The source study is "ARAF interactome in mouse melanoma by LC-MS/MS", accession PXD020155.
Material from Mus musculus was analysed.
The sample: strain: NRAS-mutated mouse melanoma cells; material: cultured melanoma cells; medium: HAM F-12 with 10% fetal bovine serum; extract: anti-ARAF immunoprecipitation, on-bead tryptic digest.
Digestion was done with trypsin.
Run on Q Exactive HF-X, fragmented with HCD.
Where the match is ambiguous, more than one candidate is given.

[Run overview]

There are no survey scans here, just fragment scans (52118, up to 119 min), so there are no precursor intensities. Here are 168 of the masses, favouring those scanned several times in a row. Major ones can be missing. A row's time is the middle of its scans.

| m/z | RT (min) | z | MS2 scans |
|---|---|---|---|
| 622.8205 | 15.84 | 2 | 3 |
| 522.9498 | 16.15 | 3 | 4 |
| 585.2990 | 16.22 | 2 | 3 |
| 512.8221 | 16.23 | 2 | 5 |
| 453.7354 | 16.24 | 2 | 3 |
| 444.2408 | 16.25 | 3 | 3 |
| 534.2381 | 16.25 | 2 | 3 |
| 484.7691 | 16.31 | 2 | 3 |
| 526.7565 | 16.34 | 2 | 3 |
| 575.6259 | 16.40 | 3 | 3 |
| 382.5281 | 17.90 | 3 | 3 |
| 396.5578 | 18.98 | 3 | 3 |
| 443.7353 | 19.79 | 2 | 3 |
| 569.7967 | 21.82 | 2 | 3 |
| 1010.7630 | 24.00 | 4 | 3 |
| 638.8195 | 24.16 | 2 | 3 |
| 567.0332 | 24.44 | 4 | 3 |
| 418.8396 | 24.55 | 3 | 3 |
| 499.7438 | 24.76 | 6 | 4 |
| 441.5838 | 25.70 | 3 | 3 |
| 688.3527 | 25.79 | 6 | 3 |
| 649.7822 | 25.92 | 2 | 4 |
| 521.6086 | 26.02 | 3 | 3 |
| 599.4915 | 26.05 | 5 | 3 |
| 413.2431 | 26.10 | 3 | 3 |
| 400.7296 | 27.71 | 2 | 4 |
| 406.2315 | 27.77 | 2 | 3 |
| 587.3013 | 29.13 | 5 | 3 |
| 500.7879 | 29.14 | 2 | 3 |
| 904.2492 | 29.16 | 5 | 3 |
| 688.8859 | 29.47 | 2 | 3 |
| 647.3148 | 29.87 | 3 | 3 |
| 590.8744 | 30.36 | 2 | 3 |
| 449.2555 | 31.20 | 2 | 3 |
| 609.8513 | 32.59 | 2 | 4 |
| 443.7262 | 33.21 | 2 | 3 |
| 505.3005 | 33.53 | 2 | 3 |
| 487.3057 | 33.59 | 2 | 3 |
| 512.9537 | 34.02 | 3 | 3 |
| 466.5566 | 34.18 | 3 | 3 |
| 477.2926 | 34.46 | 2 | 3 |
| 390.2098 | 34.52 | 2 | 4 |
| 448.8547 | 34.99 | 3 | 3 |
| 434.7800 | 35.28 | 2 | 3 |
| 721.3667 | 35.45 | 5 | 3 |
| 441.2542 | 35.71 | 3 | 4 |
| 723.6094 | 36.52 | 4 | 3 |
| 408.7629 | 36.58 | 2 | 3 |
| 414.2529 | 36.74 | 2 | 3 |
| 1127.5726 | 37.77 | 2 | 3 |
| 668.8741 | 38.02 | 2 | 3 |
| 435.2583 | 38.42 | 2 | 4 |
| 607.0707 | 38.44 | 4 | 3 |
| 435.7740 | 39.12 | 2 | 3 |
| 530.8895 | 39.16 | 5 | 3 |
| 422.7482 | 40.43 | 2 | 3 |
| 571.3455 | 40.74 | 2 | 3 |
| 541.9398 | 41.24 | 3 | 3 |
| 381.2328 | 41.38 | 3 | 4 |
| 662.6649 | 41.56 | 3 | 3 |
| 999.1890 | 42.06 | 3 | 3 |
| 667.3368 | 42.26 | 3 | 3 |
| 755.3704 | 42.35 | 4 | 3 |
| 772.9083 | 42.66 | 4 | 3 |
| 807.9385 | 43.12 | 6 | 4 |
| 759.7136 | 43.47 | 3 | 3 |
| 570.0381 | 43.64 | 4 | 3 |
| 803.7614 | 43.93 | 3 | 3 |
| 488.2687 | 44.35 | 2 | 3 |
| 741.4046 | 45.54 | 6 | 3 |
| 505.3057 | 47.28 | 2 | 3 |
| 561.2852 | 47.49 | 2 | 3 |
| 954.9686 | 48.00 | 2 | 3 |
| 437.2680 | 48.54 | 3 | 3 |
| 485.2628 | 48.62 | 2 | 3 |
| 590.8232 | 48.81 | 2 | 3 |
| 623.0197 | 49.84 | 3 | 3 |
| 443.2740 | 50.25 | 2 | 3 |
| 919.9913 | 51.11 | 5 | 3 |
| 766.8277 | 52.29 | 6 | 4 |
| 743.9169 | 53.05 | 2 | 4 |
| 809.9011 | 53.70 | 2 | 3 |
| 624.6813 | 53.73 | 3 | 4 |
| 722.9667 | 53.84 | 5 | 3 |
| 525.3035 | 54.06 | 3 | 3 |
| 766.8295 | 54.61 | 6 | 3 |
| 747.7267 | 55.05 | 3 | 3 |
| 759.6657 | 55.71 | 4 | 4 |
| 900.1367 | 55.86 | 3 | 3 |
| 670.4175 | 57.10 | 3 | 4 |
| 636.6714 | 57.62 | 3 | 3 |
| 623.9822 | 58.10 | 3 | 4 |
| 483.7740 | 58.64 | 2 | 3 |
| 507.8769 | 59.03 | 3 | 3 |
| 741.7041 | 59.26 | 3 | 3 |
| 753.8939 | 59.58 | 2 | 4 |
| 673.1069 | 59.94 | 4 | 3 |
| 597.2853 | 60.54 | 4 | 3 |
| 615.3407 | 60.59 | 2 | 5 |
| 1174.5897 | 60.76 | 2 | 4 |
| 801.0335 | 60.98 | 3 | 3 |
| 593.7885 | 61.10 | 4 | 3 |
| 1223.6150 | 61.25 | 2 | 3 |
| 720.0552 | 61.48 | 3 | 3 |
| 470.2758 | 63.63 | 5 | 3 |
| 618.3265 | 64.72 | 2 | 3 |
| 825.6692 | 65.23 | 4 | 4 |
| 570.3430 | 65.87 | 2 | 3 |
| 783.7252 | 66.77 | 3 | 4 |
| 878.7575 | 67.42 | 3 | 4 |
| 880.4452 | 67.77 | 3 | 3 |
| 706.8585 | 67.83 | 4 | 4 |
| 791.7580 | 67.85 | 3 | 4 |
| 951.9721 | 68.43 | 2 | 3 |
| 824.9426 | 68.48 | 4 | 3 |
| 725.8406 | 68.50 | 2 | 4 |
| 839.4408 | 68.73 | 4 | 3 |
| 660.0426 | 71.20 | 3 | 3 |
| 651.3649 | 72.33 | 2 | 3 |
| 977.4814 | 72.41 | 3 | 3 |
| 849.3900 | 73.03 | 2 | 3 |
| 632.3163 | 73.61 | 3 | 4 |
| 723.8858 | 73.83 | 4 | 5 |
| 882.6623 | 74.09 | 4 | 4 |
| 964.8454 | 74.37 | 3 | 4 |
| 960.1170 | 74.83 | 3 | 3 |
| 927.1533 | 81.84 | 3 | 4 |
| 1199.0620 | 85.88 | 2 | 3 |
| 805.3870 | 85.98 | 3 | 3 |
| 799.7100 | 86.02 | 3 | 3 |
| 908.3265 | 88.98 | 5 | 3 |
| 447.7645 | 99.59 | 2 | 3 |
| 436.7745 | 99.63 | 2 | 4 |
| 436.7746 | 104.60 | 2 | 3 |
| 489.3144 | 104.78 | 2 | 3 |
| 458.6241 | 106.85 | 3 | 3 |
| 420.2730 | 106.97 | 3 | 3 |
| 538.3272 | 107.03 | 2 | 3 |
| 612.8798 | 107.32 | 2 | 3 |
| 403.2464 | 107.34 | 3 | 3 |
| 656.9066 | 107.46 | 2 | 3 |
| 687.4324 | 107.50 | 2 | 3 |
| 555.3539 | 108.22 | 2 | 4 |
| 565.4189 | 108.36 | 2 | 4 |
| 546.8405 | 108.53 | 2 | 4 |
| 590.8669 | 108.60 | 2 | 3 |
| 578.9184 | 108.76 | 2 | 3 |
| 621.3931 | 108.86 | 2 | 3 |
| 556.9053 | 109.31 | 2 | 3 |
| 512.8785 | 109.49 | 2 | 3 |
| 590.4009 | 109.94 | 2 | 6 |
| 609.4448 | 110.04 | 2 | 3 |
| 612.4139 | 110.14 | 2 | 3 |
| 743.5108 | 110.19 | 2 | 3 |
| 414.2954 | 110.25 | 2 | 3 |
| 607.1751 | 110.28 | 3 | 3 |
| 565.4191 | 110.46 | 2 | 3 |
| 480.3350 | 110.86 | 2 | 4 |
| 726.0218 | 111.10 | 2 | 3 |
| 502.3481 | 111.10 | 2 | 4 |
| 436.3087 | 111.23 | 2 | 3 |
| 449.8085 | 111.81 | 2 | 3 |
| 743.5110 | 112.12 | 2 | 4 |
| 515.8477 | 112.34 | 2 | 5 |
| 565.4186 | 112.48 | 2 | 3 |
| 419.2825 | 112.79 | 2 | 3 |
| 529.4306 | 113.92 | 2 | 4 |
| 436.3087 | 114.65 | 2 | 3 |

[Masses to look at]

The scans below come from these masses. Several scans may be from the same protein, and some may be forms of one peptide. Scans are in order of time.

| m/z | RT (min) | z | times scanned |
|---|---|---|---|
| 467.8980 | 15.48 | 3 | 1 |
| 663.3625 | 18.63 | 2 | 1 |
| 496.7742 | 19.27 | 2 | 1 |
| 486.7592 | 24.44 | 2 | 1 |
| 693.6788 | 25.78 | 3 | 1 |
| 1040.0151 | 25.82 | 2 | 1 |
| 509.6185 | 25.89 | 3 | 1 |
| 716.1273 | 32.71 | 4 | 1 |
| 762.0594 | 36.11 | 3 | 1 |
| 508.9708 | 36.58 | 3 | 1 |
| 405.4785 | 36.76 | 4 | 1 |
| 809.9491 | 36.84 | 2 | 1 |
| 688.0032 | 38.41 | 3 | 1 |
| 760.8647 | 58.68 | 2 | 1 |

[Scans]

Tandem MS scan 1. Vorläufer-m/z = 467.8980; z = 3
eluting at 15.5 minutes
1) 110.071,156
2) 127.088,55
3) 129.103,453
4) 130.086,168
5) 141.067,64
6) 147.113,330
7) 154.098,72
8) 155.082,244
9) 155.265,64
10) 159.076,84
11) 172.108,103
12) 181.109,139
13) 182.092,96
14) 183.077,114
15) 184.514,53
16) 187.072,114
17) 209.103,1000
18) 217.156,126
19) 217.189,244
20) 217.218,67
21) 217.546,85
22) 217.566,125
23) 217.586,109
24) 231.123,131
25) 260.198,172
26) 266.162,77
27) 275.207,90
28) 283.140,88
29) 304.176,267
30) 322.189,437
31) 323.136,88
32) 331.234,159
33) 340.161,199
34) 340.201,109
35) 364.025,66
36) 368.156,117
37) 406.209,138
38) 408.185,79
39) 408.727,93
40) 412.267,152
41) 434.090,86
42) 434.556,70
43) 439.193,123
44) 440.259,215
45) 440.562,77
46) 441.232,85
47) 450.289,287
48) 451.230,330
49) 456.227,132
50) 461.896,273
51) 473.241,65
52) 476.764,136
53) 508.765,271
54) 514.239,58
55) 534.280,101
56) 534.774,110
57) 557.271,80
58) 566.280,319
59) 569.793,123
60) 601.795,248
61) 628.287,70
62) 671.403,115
Top hit: QAADAEM[Oxidation]EKHKK
Match confidence: 99%
Protein: Plectin (Plec, Q9QXS1)
Explained peaks: y(1)-H2O 129.103, y(1) 147.113, y(9) 2+ 566.280, prec-H2O 3+ 461.896, y(8) 2+ 508.765, y(10) 2+ 601.795, y(1)-NH3 130.086, imm. H 110.071, y(3) 412.267, y(8)-CH4SO 2+ 476.764, b(5)-H2O 439.193, y(10)-CH4SO 2+ 569.793, b(4)-H2O 368.156, b(2)-NH3 183.077, a(2) 172.108, y(9)-CH4SO 2+ 534.280, b(2)-H2O 182.092, y(6) 2+ 408.727, y(2) 275.207, y(9)-H2O 2+ 557.271, b(11) 2+ 628.287, y(7) 2+ 473.241

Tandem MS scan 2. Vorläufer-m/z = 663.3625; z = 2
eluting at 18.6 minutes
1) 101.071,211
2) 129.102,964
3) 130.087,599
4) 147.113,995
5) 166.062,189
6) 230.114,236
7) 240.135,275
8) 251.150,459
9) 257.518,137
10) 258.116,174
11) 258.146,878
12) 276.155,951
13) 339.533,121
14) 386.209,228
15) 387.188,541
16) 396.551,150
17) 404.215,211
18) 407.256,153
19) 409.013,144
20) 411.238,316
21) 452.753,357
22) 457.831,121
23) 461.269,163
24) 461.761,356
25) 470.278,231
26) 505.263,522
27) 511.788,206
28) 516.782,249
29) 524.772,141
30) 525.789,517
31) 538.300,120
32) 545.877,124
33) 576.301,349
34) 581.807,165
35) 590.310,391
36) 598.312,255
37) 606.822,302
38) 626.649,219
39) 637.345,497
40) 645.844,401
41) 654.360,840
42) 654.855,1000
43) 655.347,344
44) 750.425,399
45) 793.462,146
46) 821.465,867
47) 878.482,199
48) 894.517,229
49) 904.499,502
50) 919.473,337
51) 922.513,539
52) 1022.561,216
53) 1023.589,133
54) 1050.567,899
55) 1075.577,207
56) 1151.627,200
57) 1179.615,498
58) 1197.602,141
Top hit: LHRTELATQEK
Match confidence: 99%
Protein: Plectin (Plec, Q9QXS1)
Explained peaks: prec-NH3 2+ 654.855, y(1) 147.113, y(1)-H2O 129.102, y(2) 276.155, b(9) 1050.567, y(2)-H2O 258.146, b(7) 821.465, prec-H2O 2+ 654.360, y(1)-NH3 130.087, y(3)-NH3 387.188, b(8) 922.513, y(4) 505.263, b(9) 2+ 525.789, b(8)-H2O 904.499, b(10) 1179.615, b(5) 637.345, b(2) 251.150, b(6) 750.425, b(10) 2+ 590.310, b(8)-H2O 2+ 452.753, b(8) 2+ 461.761, y(5) 576.301, y(8) 919.473, b(7) 2+ 411.238, y(10) 2+ 606.822, y(10)-NH3 2+ 598.312, b(9)-H2O 2+ 516.782, TQ internal 230.114, a(8) 894.517, y(3)-H2O 386.209, y(3) 404.215, imm. Q 101.071, y(9) 1075.577, a(10) 1151.627, b(3) 407.256, y(9) 2+ 538.300

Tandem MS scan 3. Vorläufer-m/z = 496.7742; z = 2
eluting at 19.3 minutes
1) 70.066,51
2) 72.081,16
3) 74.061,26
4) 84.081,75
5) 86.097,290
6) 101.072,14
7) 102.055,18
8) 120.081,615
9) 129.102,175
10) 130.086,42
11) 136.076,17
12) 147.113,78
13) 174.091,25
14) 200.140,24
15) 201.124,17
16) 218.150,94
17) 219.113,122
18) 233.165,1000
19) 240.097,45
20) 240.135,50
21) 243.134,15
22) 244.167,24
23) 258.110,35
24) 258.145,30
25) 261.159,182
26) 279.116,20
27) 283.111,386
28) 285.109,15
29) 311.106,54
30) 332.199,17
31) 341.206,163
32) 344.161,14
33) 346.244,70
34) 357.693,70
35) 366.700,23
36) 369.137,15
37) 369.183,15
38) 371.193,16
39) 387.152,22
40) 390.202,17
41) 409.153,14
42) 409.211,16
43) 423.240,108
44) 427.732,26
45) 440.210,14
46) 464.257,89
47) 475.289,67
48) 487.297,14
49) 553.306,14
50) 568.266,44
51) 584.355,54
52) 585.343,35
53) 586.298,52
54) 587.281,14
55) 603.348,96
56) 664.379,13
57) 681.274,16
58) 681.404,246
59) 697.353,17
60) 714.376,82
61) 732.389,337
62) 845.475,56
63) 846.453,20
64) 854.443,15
Top hit: FIEQEKAK
Match confidence: 99%
Protein: Plectin (Plec, Q9QXS1)
Explained peaks: a(2) 233.165, imm. F 120.081, y(6) 732.389, imm. L/I 86.097, b(2) 261.159, y(1)-H2O 129.102, y(7) 2+ 423.240, y(5) 603.348, y(2) 218.150, y(6)-H2O 714.376, y(1) 147.113, imm. K-NH3 84.081, y(3) 346.244, y(6)-H2O 2+ 357.693, y(4) 475.289, y(7) 845.475, EK-H2O internal 240.135, EQ-H2O internal 240.097, y(1)-NH3 130.086, EQ internal 258.110, EK internal 258.145, y(2)-H2O 200.140, y(6) 2+ 366.700, EQE internal 387.152, imm. E 102.055, y(2)-NH3 201.124, b(3) 390.202, IEQ internal 371.193, IE internal 243.134, imm. Q 101.072

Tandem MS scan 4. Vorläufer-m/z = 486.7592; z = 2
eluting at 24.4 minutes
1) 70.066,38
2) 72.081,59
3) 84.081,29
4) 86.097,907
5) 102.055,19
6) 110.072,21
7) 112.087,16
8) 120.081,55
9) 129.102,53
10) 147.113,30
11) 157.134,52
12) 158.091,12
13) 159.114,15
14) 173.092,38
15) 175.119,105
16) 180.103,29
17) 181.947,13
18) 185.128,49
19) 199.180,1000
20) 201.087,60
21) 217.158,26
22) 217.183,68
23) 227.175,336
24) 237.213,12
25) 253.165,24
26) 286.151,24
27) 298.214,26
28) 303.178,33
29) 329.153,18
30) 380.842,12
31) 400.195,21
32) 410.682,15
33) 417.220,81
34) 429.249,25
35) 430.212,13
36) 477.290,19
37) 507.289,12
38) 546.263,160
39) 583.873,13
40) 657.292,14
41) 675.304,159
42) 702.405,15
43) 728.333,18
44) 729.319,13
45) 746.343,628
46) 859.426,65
Top hit: LLAEENQR
Match confidence: 99%
Protein: Plectin (Plec, Q9QXS1)
Explained peaks: a(2) 199.180, imm. L/I 86.097, y(6) 746.343, b(2) 227.175, y(4) 546.263, y(5) 675.304, y(1) 175.119, y(3) 417.220, y(7) 859.426, AE internal 201.087, LA-CO internal 157.134, LA internal 185.128, AE-CO internal 173.092, y(2) 303.178, b(3) 298.214, y(2)-NH3 286.151, y(3)-NH3 400.195, imm. E 102.055, y(6)-H2O 728.333, y(5)-H2O 2+ 329.153, imm. R-NH3 112.087, y(5)-H2O 657.292, y(6)-NH3 729.319, y(7) 2+ 430.212, y(1)-NH3 158.091

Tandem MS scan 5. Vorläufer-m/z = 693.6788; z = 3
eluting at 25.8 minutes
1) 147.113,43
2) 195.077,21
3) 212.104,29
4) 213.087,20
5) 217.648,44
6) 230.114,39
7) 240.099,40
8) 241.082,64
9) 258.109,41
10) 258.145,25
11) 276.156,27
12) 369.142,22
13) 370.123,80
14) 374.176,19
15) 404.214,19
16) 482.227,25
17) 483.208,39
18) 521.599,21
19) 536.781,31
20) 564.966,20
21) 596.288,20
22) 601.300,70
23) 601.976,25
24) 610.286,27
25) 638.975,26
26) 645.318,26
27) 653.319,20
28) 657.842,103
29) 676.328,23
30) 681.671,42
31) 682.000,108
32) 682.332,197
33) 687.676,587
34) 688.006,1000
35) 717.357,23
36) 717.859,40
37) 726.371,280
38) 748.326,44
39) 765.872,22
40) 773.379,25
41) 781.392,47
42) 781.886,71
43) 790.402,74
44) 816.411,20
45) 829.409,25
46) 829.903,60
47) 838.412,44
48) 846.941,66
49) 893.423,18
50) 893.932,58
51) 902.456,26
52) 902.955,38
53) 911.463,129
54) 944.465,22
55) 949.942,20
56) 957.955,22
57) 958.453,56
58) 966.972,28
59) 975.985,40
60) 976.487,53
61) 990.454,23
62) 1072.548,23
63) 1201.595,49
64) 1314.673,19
Top hit: QEELQHLEQQRQQQEK
Match confidence: 99%
Protein: Plectin (Plec, Q9QXS1)
Explained peaks: prec-NH3 3+ 688.006, prec-H2O 3+ 687.676, y(11) 2+ 726.371, y(14) 2+ 911.463, y(10) 2+ 657.842, b(3)-NH3 370.123, y(12) 2+ 790.402, y(12)-NH3 2+ 781.886, y(9) 2+ 601.300, y(13) 2+ 846.941, b(2)-NH3 241.082, b(13)-NH3 2+ 829.903, b(14)-NH3 2+ 893.932, b(15)-NH3 2+ 958.453, y(15) 2+ 13C 976.487, y(9) 1201.595, y(12)-H2O 2+ 781.392, b(6)-NH3 748.326, b(13) 2+ 838.412, y(1) 147.113, b(2) 258.109, b(2)-H2O 240.099, y(11)-NH3 2+ 717.859, y(15) 2+ 975.985, a(2) 230.114, b(4)-NH3 483.208, y(14)-NH3 2+ 902.955, y(8) 2+ 536.781, b(5)-H2O 610.286, y(2) 276.156, y(2)-H2O 258.145, b(13)-H2O 2+ 829.409, b(4)-H2O 482.227, y(8) 1072.548, b(8)-NH3 990.454, b(12)-NH3 2+ 765.872, b(3)-H2O 369.142, b(15)-H2O 2+ 957.955, y(13) 3+ 564.966, b(6)-H2O 2+ 374.176, y(10) 1314.673, y(3) 404.214

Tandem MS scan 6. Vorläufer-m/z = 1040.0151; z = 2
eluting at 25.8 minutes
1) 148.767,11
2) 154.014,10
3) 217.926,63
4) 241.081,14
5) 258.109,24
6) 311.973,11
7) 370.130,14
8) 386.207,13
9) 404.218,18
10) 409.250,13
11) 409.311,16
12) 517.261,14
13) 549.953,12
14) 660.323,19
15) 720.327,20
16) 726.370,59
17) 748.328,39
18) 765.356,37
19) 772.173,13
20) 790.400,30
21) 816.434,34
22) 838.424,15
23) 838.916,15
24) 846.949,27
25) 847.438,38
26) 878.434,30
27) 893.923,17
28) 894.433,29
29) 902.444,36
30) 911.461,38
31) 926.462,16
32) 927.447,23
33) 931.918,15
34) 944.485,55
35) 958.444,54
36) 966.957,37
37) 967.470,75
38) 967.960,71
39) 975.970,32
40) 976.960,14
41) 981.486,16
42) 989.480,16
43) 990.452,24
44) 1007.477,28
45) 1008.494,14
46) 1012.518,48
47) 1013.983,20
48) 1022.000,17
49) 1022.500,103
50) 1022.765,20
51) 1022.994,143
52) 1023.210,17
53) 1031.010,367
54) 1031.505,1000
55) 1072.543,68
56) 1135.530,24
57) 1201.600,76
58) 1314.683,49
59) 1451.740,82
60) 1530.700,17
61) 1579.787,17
The same neutral mass as scan 5, in a different charge state and at about the same time. Shared peaks include that scan's y(8), y(9), y(10), y(11) 2+, y(12) 2+, y(13) 2+, y(14) 2+ and y(15) 2+.
Top hit: QEELQHLEQQRQQQEK
Match confidence: 99%
Protein: Plectin (Plec, Q9QXS1)
Explained peaks: prec-NH3 2+ 1031.505, prec-H2O 2+ 1031.010, y(11) 1451.740, y(9) 1201.600, y(15)-NH3 2+ 967.470, y(8) 1072.543, y(11) 2+ 726.370, y(7) 944.485, b(15)-NH3 2+ 958.444, y(10) 1314.683, b(6)-NH3 748.328, y(14) 2+ 911.461, b(6) 765.356, b(15) 2+ 966.957, b(14) 2+ 902.444, y(6) 816.434, y(15) 2+ 975.970, b(7) 878.434, y(12) 2+ 790.400, b(8) 1007.477, y(13) 2+ 846.949, b(9) 1135.530, b(8)-NH3 990.452, b(2) 258.109, y(7)-NH3 927.447, y(5) 660.323, y(3) 404.218, y(12) 1579.787, b(12)-NH3 1530.700, b(14)-NH3 2+ 893.923, b(8)-H2O 989.480, y(7)-H2O 926.462, b(13) 2+ 838.424, b(2)-NH3 241.081, b(3)-NH3 370.130, y(3)-H2O 386.207

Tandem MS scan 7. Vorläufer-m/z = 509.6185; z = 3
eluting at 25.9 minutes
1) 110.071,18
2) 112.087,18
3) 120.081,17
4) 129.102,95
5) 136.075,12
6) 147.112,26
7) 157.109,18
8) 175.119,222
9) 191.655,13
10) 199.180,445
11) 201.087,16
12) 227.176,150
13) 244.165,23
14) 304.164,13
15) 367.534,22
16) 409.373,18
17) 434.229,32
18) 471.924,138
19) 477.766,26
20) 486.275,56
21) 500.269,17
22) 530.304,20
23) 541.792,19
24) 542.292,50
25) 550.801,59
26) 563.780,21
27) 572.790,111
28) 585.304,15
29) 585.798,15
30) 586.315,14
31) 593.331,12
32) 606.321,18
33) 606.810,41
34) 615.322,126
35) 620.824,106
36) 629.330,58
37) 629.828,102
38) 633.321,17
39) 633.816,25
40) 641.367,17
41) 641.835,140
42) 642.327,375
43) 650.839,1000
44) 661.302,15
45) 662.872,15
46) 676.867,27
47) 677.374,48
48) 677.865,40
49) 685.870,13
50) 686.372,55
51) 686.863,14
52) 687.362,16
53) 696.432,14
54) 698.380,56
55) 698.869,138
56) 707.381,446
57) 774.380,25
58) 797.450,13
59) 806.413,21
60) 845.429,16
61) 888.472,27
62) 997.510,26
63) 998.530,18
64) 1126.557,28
Compared with scan 4, this peptide measures about 554.33 Da heavier. Shared peaks include scan 4's b(2) and y(1). Moved by the same mass, divided by the ion's charge: that scan's y(7) 2+ to 707.381 (y(11) 2+ here).
Top hit: LLAEENQRLRER
Match confidence: 99%
Protein: Plectin (Plec, Q9QXS1)
Explained peaks: y(10) 2+ 650.839, y(11) 2+ 707.381, a(2) 199.180, y(10)-NH3 2+ 642.327, y(1) 175.119, b(2) 227.176, y(10)-H2O 2+ 641.835, y(11)-NH3 2+ 698.869, y(11) 3+ 471.924, y(9) 2+ 615.322, y(8) 2+ 550.801, y(11)-H2O 2+ 698.380, y(7) 2+ 486.275, y(8)-NH3 2+ 542.292, y(9)-NH3 2+ 606.810, y(10) 3+ 434.229, b(11) 2+ 676.867, y(7)-NH3 2+ 477.766, y(8)-H2O 2+ 541.792, y(9)-H2O 2+ 606.321, imm. R-NH3 112.087, y(1)-H2O 157.109, AE internal 201.087, y(2) 304.164

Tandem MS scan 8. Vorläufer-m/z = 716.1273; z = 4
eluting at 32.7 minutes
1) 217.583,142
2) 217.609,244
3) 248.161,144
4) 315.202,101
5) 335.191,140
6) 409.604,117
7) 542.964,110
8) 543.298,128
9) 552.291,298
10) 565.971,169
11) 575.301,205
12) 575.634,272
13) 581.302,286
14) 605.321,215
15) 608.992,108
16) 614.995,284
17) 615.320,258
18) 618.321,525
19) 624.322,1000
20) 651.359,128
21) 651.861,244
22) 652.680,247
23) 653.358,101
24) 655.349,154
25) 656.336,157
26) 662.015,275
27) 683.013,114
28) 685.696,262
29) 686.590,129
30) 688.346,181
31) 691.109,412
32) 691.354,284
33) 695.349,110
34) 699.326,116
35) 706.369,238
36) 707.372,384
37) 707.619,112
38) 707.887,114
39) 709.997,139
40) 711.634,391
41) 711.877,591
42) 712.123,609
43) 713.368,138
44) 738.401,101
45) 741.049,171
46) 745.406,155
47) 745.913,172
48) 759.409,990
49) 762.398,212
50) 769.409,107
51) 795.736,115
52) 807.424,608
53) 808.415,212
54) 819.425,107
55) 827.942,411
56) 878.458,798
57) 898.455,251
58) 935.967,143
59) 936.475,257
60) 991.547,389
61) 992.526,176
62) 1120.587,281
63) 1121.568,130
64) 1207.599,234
Top hit: LQRLEEEHRAALAHSEIATTQAASTK
Match confidence: 99%
Protein: Plectin (Plec, Q9QXS1)
Explained peaks: b(16) 3+ 624.322, b(13) 2+ 759.409, y(9) 878.458, prec-NH3 4+ 13C 712.123, y(8) 807.424, prec-NH3 4+ 711.877, b(14) 2+ 827.942, prec-H2O 4+ 711.634, y(10) 991.547, b(14) 3+ 552.291, b(15) 3+ 581.302, y(11) 1120.587, b(17) 3+ 662.015, b(18) 3+ 685.696, b(16) 2+ 13C 936.475, b(7) 898.455, y(7) 706.369, y(12) 1207.599, y(6) 605.321, b(17) 2+ 992.526, y(19) 3+ 655.349, y(2) 248.161, b(16) 2+ 935.967, y(3) 335.191, b(21) 3+ 795.736, b(22) 3+ 819.425, b(6) 769.409

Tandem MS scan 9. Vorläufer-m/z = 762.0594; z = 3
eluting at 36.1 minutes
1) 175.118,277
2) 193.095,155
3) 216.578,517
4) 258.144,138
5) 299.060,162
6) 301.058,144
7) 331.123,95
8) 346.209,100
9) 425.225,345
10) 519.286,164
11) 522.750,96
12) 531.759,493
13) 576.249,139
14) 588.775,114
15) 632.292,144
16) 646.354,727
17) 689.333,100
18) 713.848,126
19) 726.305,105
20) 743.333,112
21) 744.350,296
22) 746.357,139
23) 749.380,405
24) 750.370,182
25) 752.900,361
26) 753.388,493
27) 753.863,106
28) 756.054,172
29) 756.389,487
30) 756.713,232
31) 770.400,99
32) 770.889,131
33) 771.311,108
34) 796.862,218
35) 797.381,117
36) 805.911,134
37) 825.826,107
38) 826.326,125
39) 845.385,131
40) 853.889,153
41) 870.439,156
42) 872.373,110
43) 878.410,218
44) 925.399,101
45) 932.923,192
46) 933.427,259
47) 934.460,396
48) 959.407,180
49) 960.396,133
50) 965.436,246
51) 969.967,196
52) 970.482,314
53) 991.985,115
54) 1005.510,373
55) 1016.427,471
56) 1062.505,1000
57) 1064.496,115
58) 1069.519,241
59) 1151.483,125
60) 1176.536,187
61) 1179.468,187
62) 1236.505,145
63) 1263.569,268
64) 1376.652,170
Top hit: ERAEQESARQLQLAQEAAQK
Match confidence: 90%
Protein: Plectin (Plec, Q9QXS1)
Explained peaks: prec-NH3 3+ 756.389, b(16) 2+ 934.460, b(18) 2+ 1005.510, b(19) 2+ 1069.519, b(17) 2+ 969.967, prec-H2O 3+ 756.054, y(2)-NH3 258.144, b(14) 2+ 805.911, b(12) 2+ 713.848, b(6) 743.333, b(6)-NH3 726.305, y(3) 346.209, b(13) 2+ 770.400

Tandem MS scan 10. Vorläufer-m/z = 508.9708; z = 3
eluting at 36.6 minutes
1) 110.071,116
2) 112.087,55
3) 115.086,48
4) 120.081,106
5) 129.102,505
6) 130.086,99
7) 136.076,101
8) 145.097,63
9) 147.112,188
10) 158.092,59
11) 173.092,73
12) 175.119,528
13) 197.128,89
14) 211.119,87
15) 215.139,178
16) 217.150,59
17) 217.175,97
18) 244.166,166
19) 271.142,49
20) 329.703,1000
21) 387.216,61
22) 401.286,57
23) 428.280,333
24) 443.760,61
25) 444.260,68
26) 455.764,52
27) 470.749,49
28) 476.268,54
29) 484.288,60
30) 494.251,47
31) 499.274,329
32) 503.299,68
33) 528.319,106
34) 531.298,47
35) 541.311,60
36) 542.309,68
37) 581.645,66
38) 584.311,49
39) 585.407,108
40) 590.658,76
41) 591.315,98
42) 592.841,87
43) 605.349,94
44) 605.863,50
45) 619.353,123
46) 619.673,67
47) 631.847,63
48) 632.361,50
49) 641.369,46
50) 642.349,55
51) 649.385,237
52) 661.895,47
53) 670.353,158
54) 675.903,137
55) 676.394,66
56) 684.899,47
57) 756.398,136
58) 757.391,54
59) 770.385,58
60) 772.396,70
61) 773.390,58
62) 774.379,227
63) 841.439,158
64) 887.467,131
Top hit: ARIEAENRALILR
Match confidence: 99%
Protein: Plectin (Plec, Q9QXS1)
Explained peaks: y(1) 175.119, y(7) 2+ 428.280, y(11) 2+ 649.385, b(6) 670.353, b(12) 2+ 675.903, b(11) 2+ 619.353, y(5) 585.407, y(9) 2+ 528.319, b(2)-NH3 211.119, y(10) 2+ 592.841, prec-NH3 3+ 503.299, b(5) 541.311, y(8)-NH3 2+ 484.288, y(1)-NH3 158.092, y(3) 401.286, imm. R-NH3 112.087, b(8) 2+ 470.749

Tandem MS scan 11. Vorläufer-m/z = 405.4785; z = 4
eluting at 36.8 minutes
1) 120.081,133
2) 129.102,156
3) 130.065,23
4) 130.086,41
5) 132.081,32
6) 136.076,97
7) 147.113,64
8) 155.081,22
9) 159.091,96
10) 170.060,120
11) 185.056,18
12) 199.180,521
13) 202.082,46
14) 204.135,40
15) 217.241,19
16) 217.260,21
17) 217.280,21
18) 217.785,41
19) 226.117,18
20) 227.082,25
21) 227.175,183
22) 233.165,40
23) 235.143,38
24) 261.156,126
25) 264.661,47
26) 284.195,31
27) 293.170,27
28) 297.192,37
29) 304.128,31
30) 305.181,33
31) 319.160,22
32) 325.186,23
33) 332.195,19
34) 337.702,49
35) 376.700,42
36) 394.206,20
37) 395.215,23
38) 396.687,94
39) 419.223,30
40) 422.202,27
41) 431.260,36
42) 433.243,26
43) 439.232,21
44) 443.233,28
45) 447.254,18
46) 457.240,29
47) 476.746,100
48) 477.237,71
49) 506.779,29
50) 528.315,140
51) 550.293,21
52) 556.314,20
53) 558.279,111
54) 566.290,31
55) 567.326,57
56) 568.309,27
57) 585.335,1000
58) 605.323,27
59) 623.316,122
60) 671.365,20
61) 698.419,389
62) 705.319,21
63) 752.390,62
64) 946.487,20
Top hit: ILSRAQFDQLKDGK
Match confidence: 90%
Protein: Plectin (Plec, Q9QXS1)
Explained peaks: a(2) 199.180, b(2) 227.175, y(1)-H2O 129.102, imm. F 120.081, y(1) 147.113, y(1)-NH3 130.086, y(2) 204.135, y(10)-H2O 2+ 566.290, b(8)-H2O 2+ 457.240, SRAQ internal 443.233, y(3) 319.160, y(6)-NH3 671.365, y(4) 447.254
Probable co-eluting peptide: ILGPGLNK, charge 2, m/z 406.26; its peaks: y(2) 261.156, b(3) 284.195, y(4) 431.260, y(5) 528.315, y(6) 585.335, y(7) 698.419

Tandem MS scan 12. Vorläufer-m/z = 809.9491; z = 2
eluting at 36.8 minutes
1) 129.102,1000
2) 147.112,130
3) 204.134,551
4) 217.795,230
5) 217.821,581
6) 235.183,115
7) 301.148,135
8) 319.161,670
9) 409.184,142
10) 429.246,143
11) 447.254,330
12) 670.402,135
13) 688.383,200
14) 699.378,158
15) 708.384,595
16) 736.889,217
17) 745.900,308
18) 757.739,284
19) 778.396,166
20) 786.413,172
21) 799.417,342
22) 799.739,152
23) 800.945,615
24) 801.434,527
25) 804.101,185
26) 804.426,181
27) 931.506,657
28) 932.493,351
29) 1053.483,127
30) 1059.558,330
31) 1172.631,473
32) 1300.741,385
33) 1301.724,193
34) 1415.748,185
Same neutral mass as scan 11, at another charge and at about the same time. Shared peaks include that scan's y(1), y(2), y(3) and y(4).
Top hit: ILSRAQFDQLKDGK
Match confidence: 90%
Protein: Plectin (Plec, Q9QXS1)
Explained peaks: y(1)-H2O 129.102, y(3) 319.161, b(8) 931.506, prec-H2O 2+ 800.945, b(12) 2+ 708.384, y(2) 204.134, prec-NH3 2+ 801.434, b(10) 1172.631, b(11) 1300.741, y(8)-H2O 932.493, y(4) 447.254, b(9) 1059.558, b(13) 2+ 736.889, b(12) 1415.748, y(7)-NH3 786.413, b(12)-H2O 2+ 699.378, y(4)-H2O 429.246, y(3)-H2O 301.148, y(1) 147.112

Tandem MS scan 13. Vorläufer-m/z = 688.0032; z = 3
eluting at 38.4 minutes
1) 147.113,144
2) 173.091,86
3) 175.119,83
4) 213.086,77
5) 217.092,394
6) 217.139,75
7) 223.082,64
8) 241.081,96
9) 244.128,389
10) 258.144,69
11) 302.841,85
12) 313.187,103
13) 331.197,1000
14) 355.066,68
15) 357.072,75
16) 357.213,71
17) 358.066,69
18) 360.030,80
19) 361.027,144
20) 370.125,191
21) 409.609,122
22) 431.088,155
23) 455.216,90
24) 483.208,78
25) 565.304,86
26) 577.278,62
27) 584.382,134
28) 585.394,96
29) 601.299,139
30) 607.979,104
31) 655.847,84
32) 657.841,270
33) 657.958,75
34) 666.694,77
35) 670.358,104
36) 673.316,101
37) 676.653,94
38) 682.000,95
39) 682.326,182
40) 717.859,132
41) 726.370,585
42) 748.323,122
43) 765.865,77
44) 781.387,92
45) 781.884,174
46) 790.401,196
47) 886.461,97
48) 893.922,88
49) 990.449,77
Against scan 5, this peptide measures about 17.03 Da lighter. The peaks in common include that scan's y(1), y(9) 2+, y(10) 2+, y(11) 2+ and y(12) 2+. Moved by the same mass: that scan's b(2) to 241.081.
Top hit: [Gln->pyro-Glu]-QEELQHLEQQRQQQEK
Match confidence: 99%
Protein: Plectin (Plec, Q9QXS1)
Explained peaks: y(11) 2+ 726.370, y(10) 2+ 657.841, y(12) 2+ 790.401, b(3) 370.125, prec-NH3 3+ 682.326, y(12)-NH3 2+ 781.884, y(1) 147.113, y(9) 2+ 601.299, y(11)-NH3 2+ 717.859, b(6) 748.323, y(14) 3+ 607.979, b(2) 241.081, prec-H2O 3+ 682.000, y(12)-H2O 2+ 781.387, a(4) 455.216, b(14) 2+ 893.922, b(4) 483.208, b(8) 990.449, a(2) 213.086, b(12) 2+ 765.865, y(2)-H2O 258.144

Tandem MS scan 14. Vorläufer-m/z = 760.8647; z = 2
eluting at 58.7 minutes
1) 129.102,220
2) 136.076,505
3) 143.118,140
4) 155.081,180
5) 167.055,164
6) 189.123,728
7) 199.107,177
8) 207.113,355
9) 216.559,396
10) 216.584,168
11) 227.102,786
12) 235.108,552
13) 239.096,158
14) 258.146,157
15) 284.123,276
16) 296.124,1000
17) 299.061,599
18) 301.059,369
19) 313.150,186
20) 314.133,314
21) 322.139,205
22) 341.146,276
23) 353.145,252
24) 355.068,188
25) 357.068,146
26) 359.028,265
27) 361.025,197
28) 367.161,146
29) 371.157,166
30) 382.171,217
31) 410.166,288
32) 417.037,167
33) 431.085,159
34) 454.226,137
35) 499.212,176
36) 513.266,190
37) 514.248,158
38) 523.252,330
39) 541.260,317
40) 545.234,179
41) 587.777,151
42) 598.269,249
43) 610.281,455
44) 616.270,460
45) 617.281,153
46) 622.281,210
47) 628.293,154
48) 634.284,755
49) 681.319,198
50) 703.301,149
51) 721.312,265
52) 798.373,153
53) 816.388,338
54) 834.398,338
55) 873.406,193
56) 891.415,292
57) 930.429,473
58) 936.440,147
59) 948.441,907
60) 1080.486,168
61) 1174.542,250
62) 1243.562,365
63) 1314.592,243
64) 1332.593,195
Top hit: YASGPSASLGGPESAVA
Match confidence: 99%
Protein: Plectin (Plec, Q9QXS1)
Explained peaks: PES-H2O internal 296.124, b(11) 948.441, PE internal 227.102, b(7) 634.284, y(2) 189.123, b(2) 235.108, imm. Y 136.076, b(11)-H2O 930.429, b(7)-H2O 616.270, b(14)-H2O 1243.562, a(2) 207.113, b(9)-H2O 816.388, b(9) 834.398, PES internal 314.133, b(10) 891.415, GGPE internal 341.146, GPE internal 284.123, b(8) 721.312, b(13) 1174.542, b(15)-H2O 1314.592, b(3) 322.139, b(15) 1332.593, b(10)-H2O 873.406, PSASLG internal 513.266, ASGP internal 313.150, GP internal 155.081, b(6)-H2O 545.234, PE-CO internal 199.107, GPES internal 371.157, SLG internal 258.146, b(8)-H2O 703.301

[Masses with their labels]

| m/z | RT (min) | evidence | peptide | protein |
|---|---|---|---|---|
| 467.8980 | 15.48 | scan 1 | QAADAEM[Oxidation]EKHKK | Plec |
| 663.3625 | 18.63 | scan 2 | LHRTELATQEK | Plec |
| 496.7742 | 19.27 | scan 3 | FIEQEKAK | Plec |
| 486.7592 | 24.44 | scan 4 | LLAEENQR | Plec |
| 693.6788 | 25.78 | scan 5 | QEELQHLEQQRQQQEK | Plec |
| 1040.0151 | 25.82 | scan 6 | QEELQHLEQQRQQQEK | Plec |
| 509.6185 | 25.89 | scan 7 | LLAEENQRLRER | Plec |
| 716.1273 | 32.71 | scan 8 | LQRLEEEHRAALAHSEIATTQAASTK | Plec |
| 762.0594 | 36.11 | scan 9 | ERAEQESARQLQLAQEAAQK | Plec |
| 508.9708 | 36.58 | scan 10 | ARIEAENRALILR | Plec |
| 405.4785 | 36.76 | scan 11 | ILSRAQFDQLKDGK | Plec |
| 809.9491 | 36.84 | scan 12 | ILSRAQFDQLKDGK | Plec |
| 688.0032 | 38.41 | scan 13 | [Gln->pyro-Glu]-QEELQHLEQQRQQQEK | Plec |
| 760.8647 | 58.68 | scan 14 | YASGPSASLGGPESAVA | Plec |

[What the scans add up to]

- Scans 1, 2, 3, 4, 5, 6, 7, 8, 9, 10, 11, 12, 13 and 14: 11 peptides of Plectin (Plec, Q9QXS1). These scans cover residues 2171-2190, 2306-2317, 2390-2402, 2562-2572, 2653-2660, 2715-2768, 3466-3479 and 4675-4691 of its 4691 residues.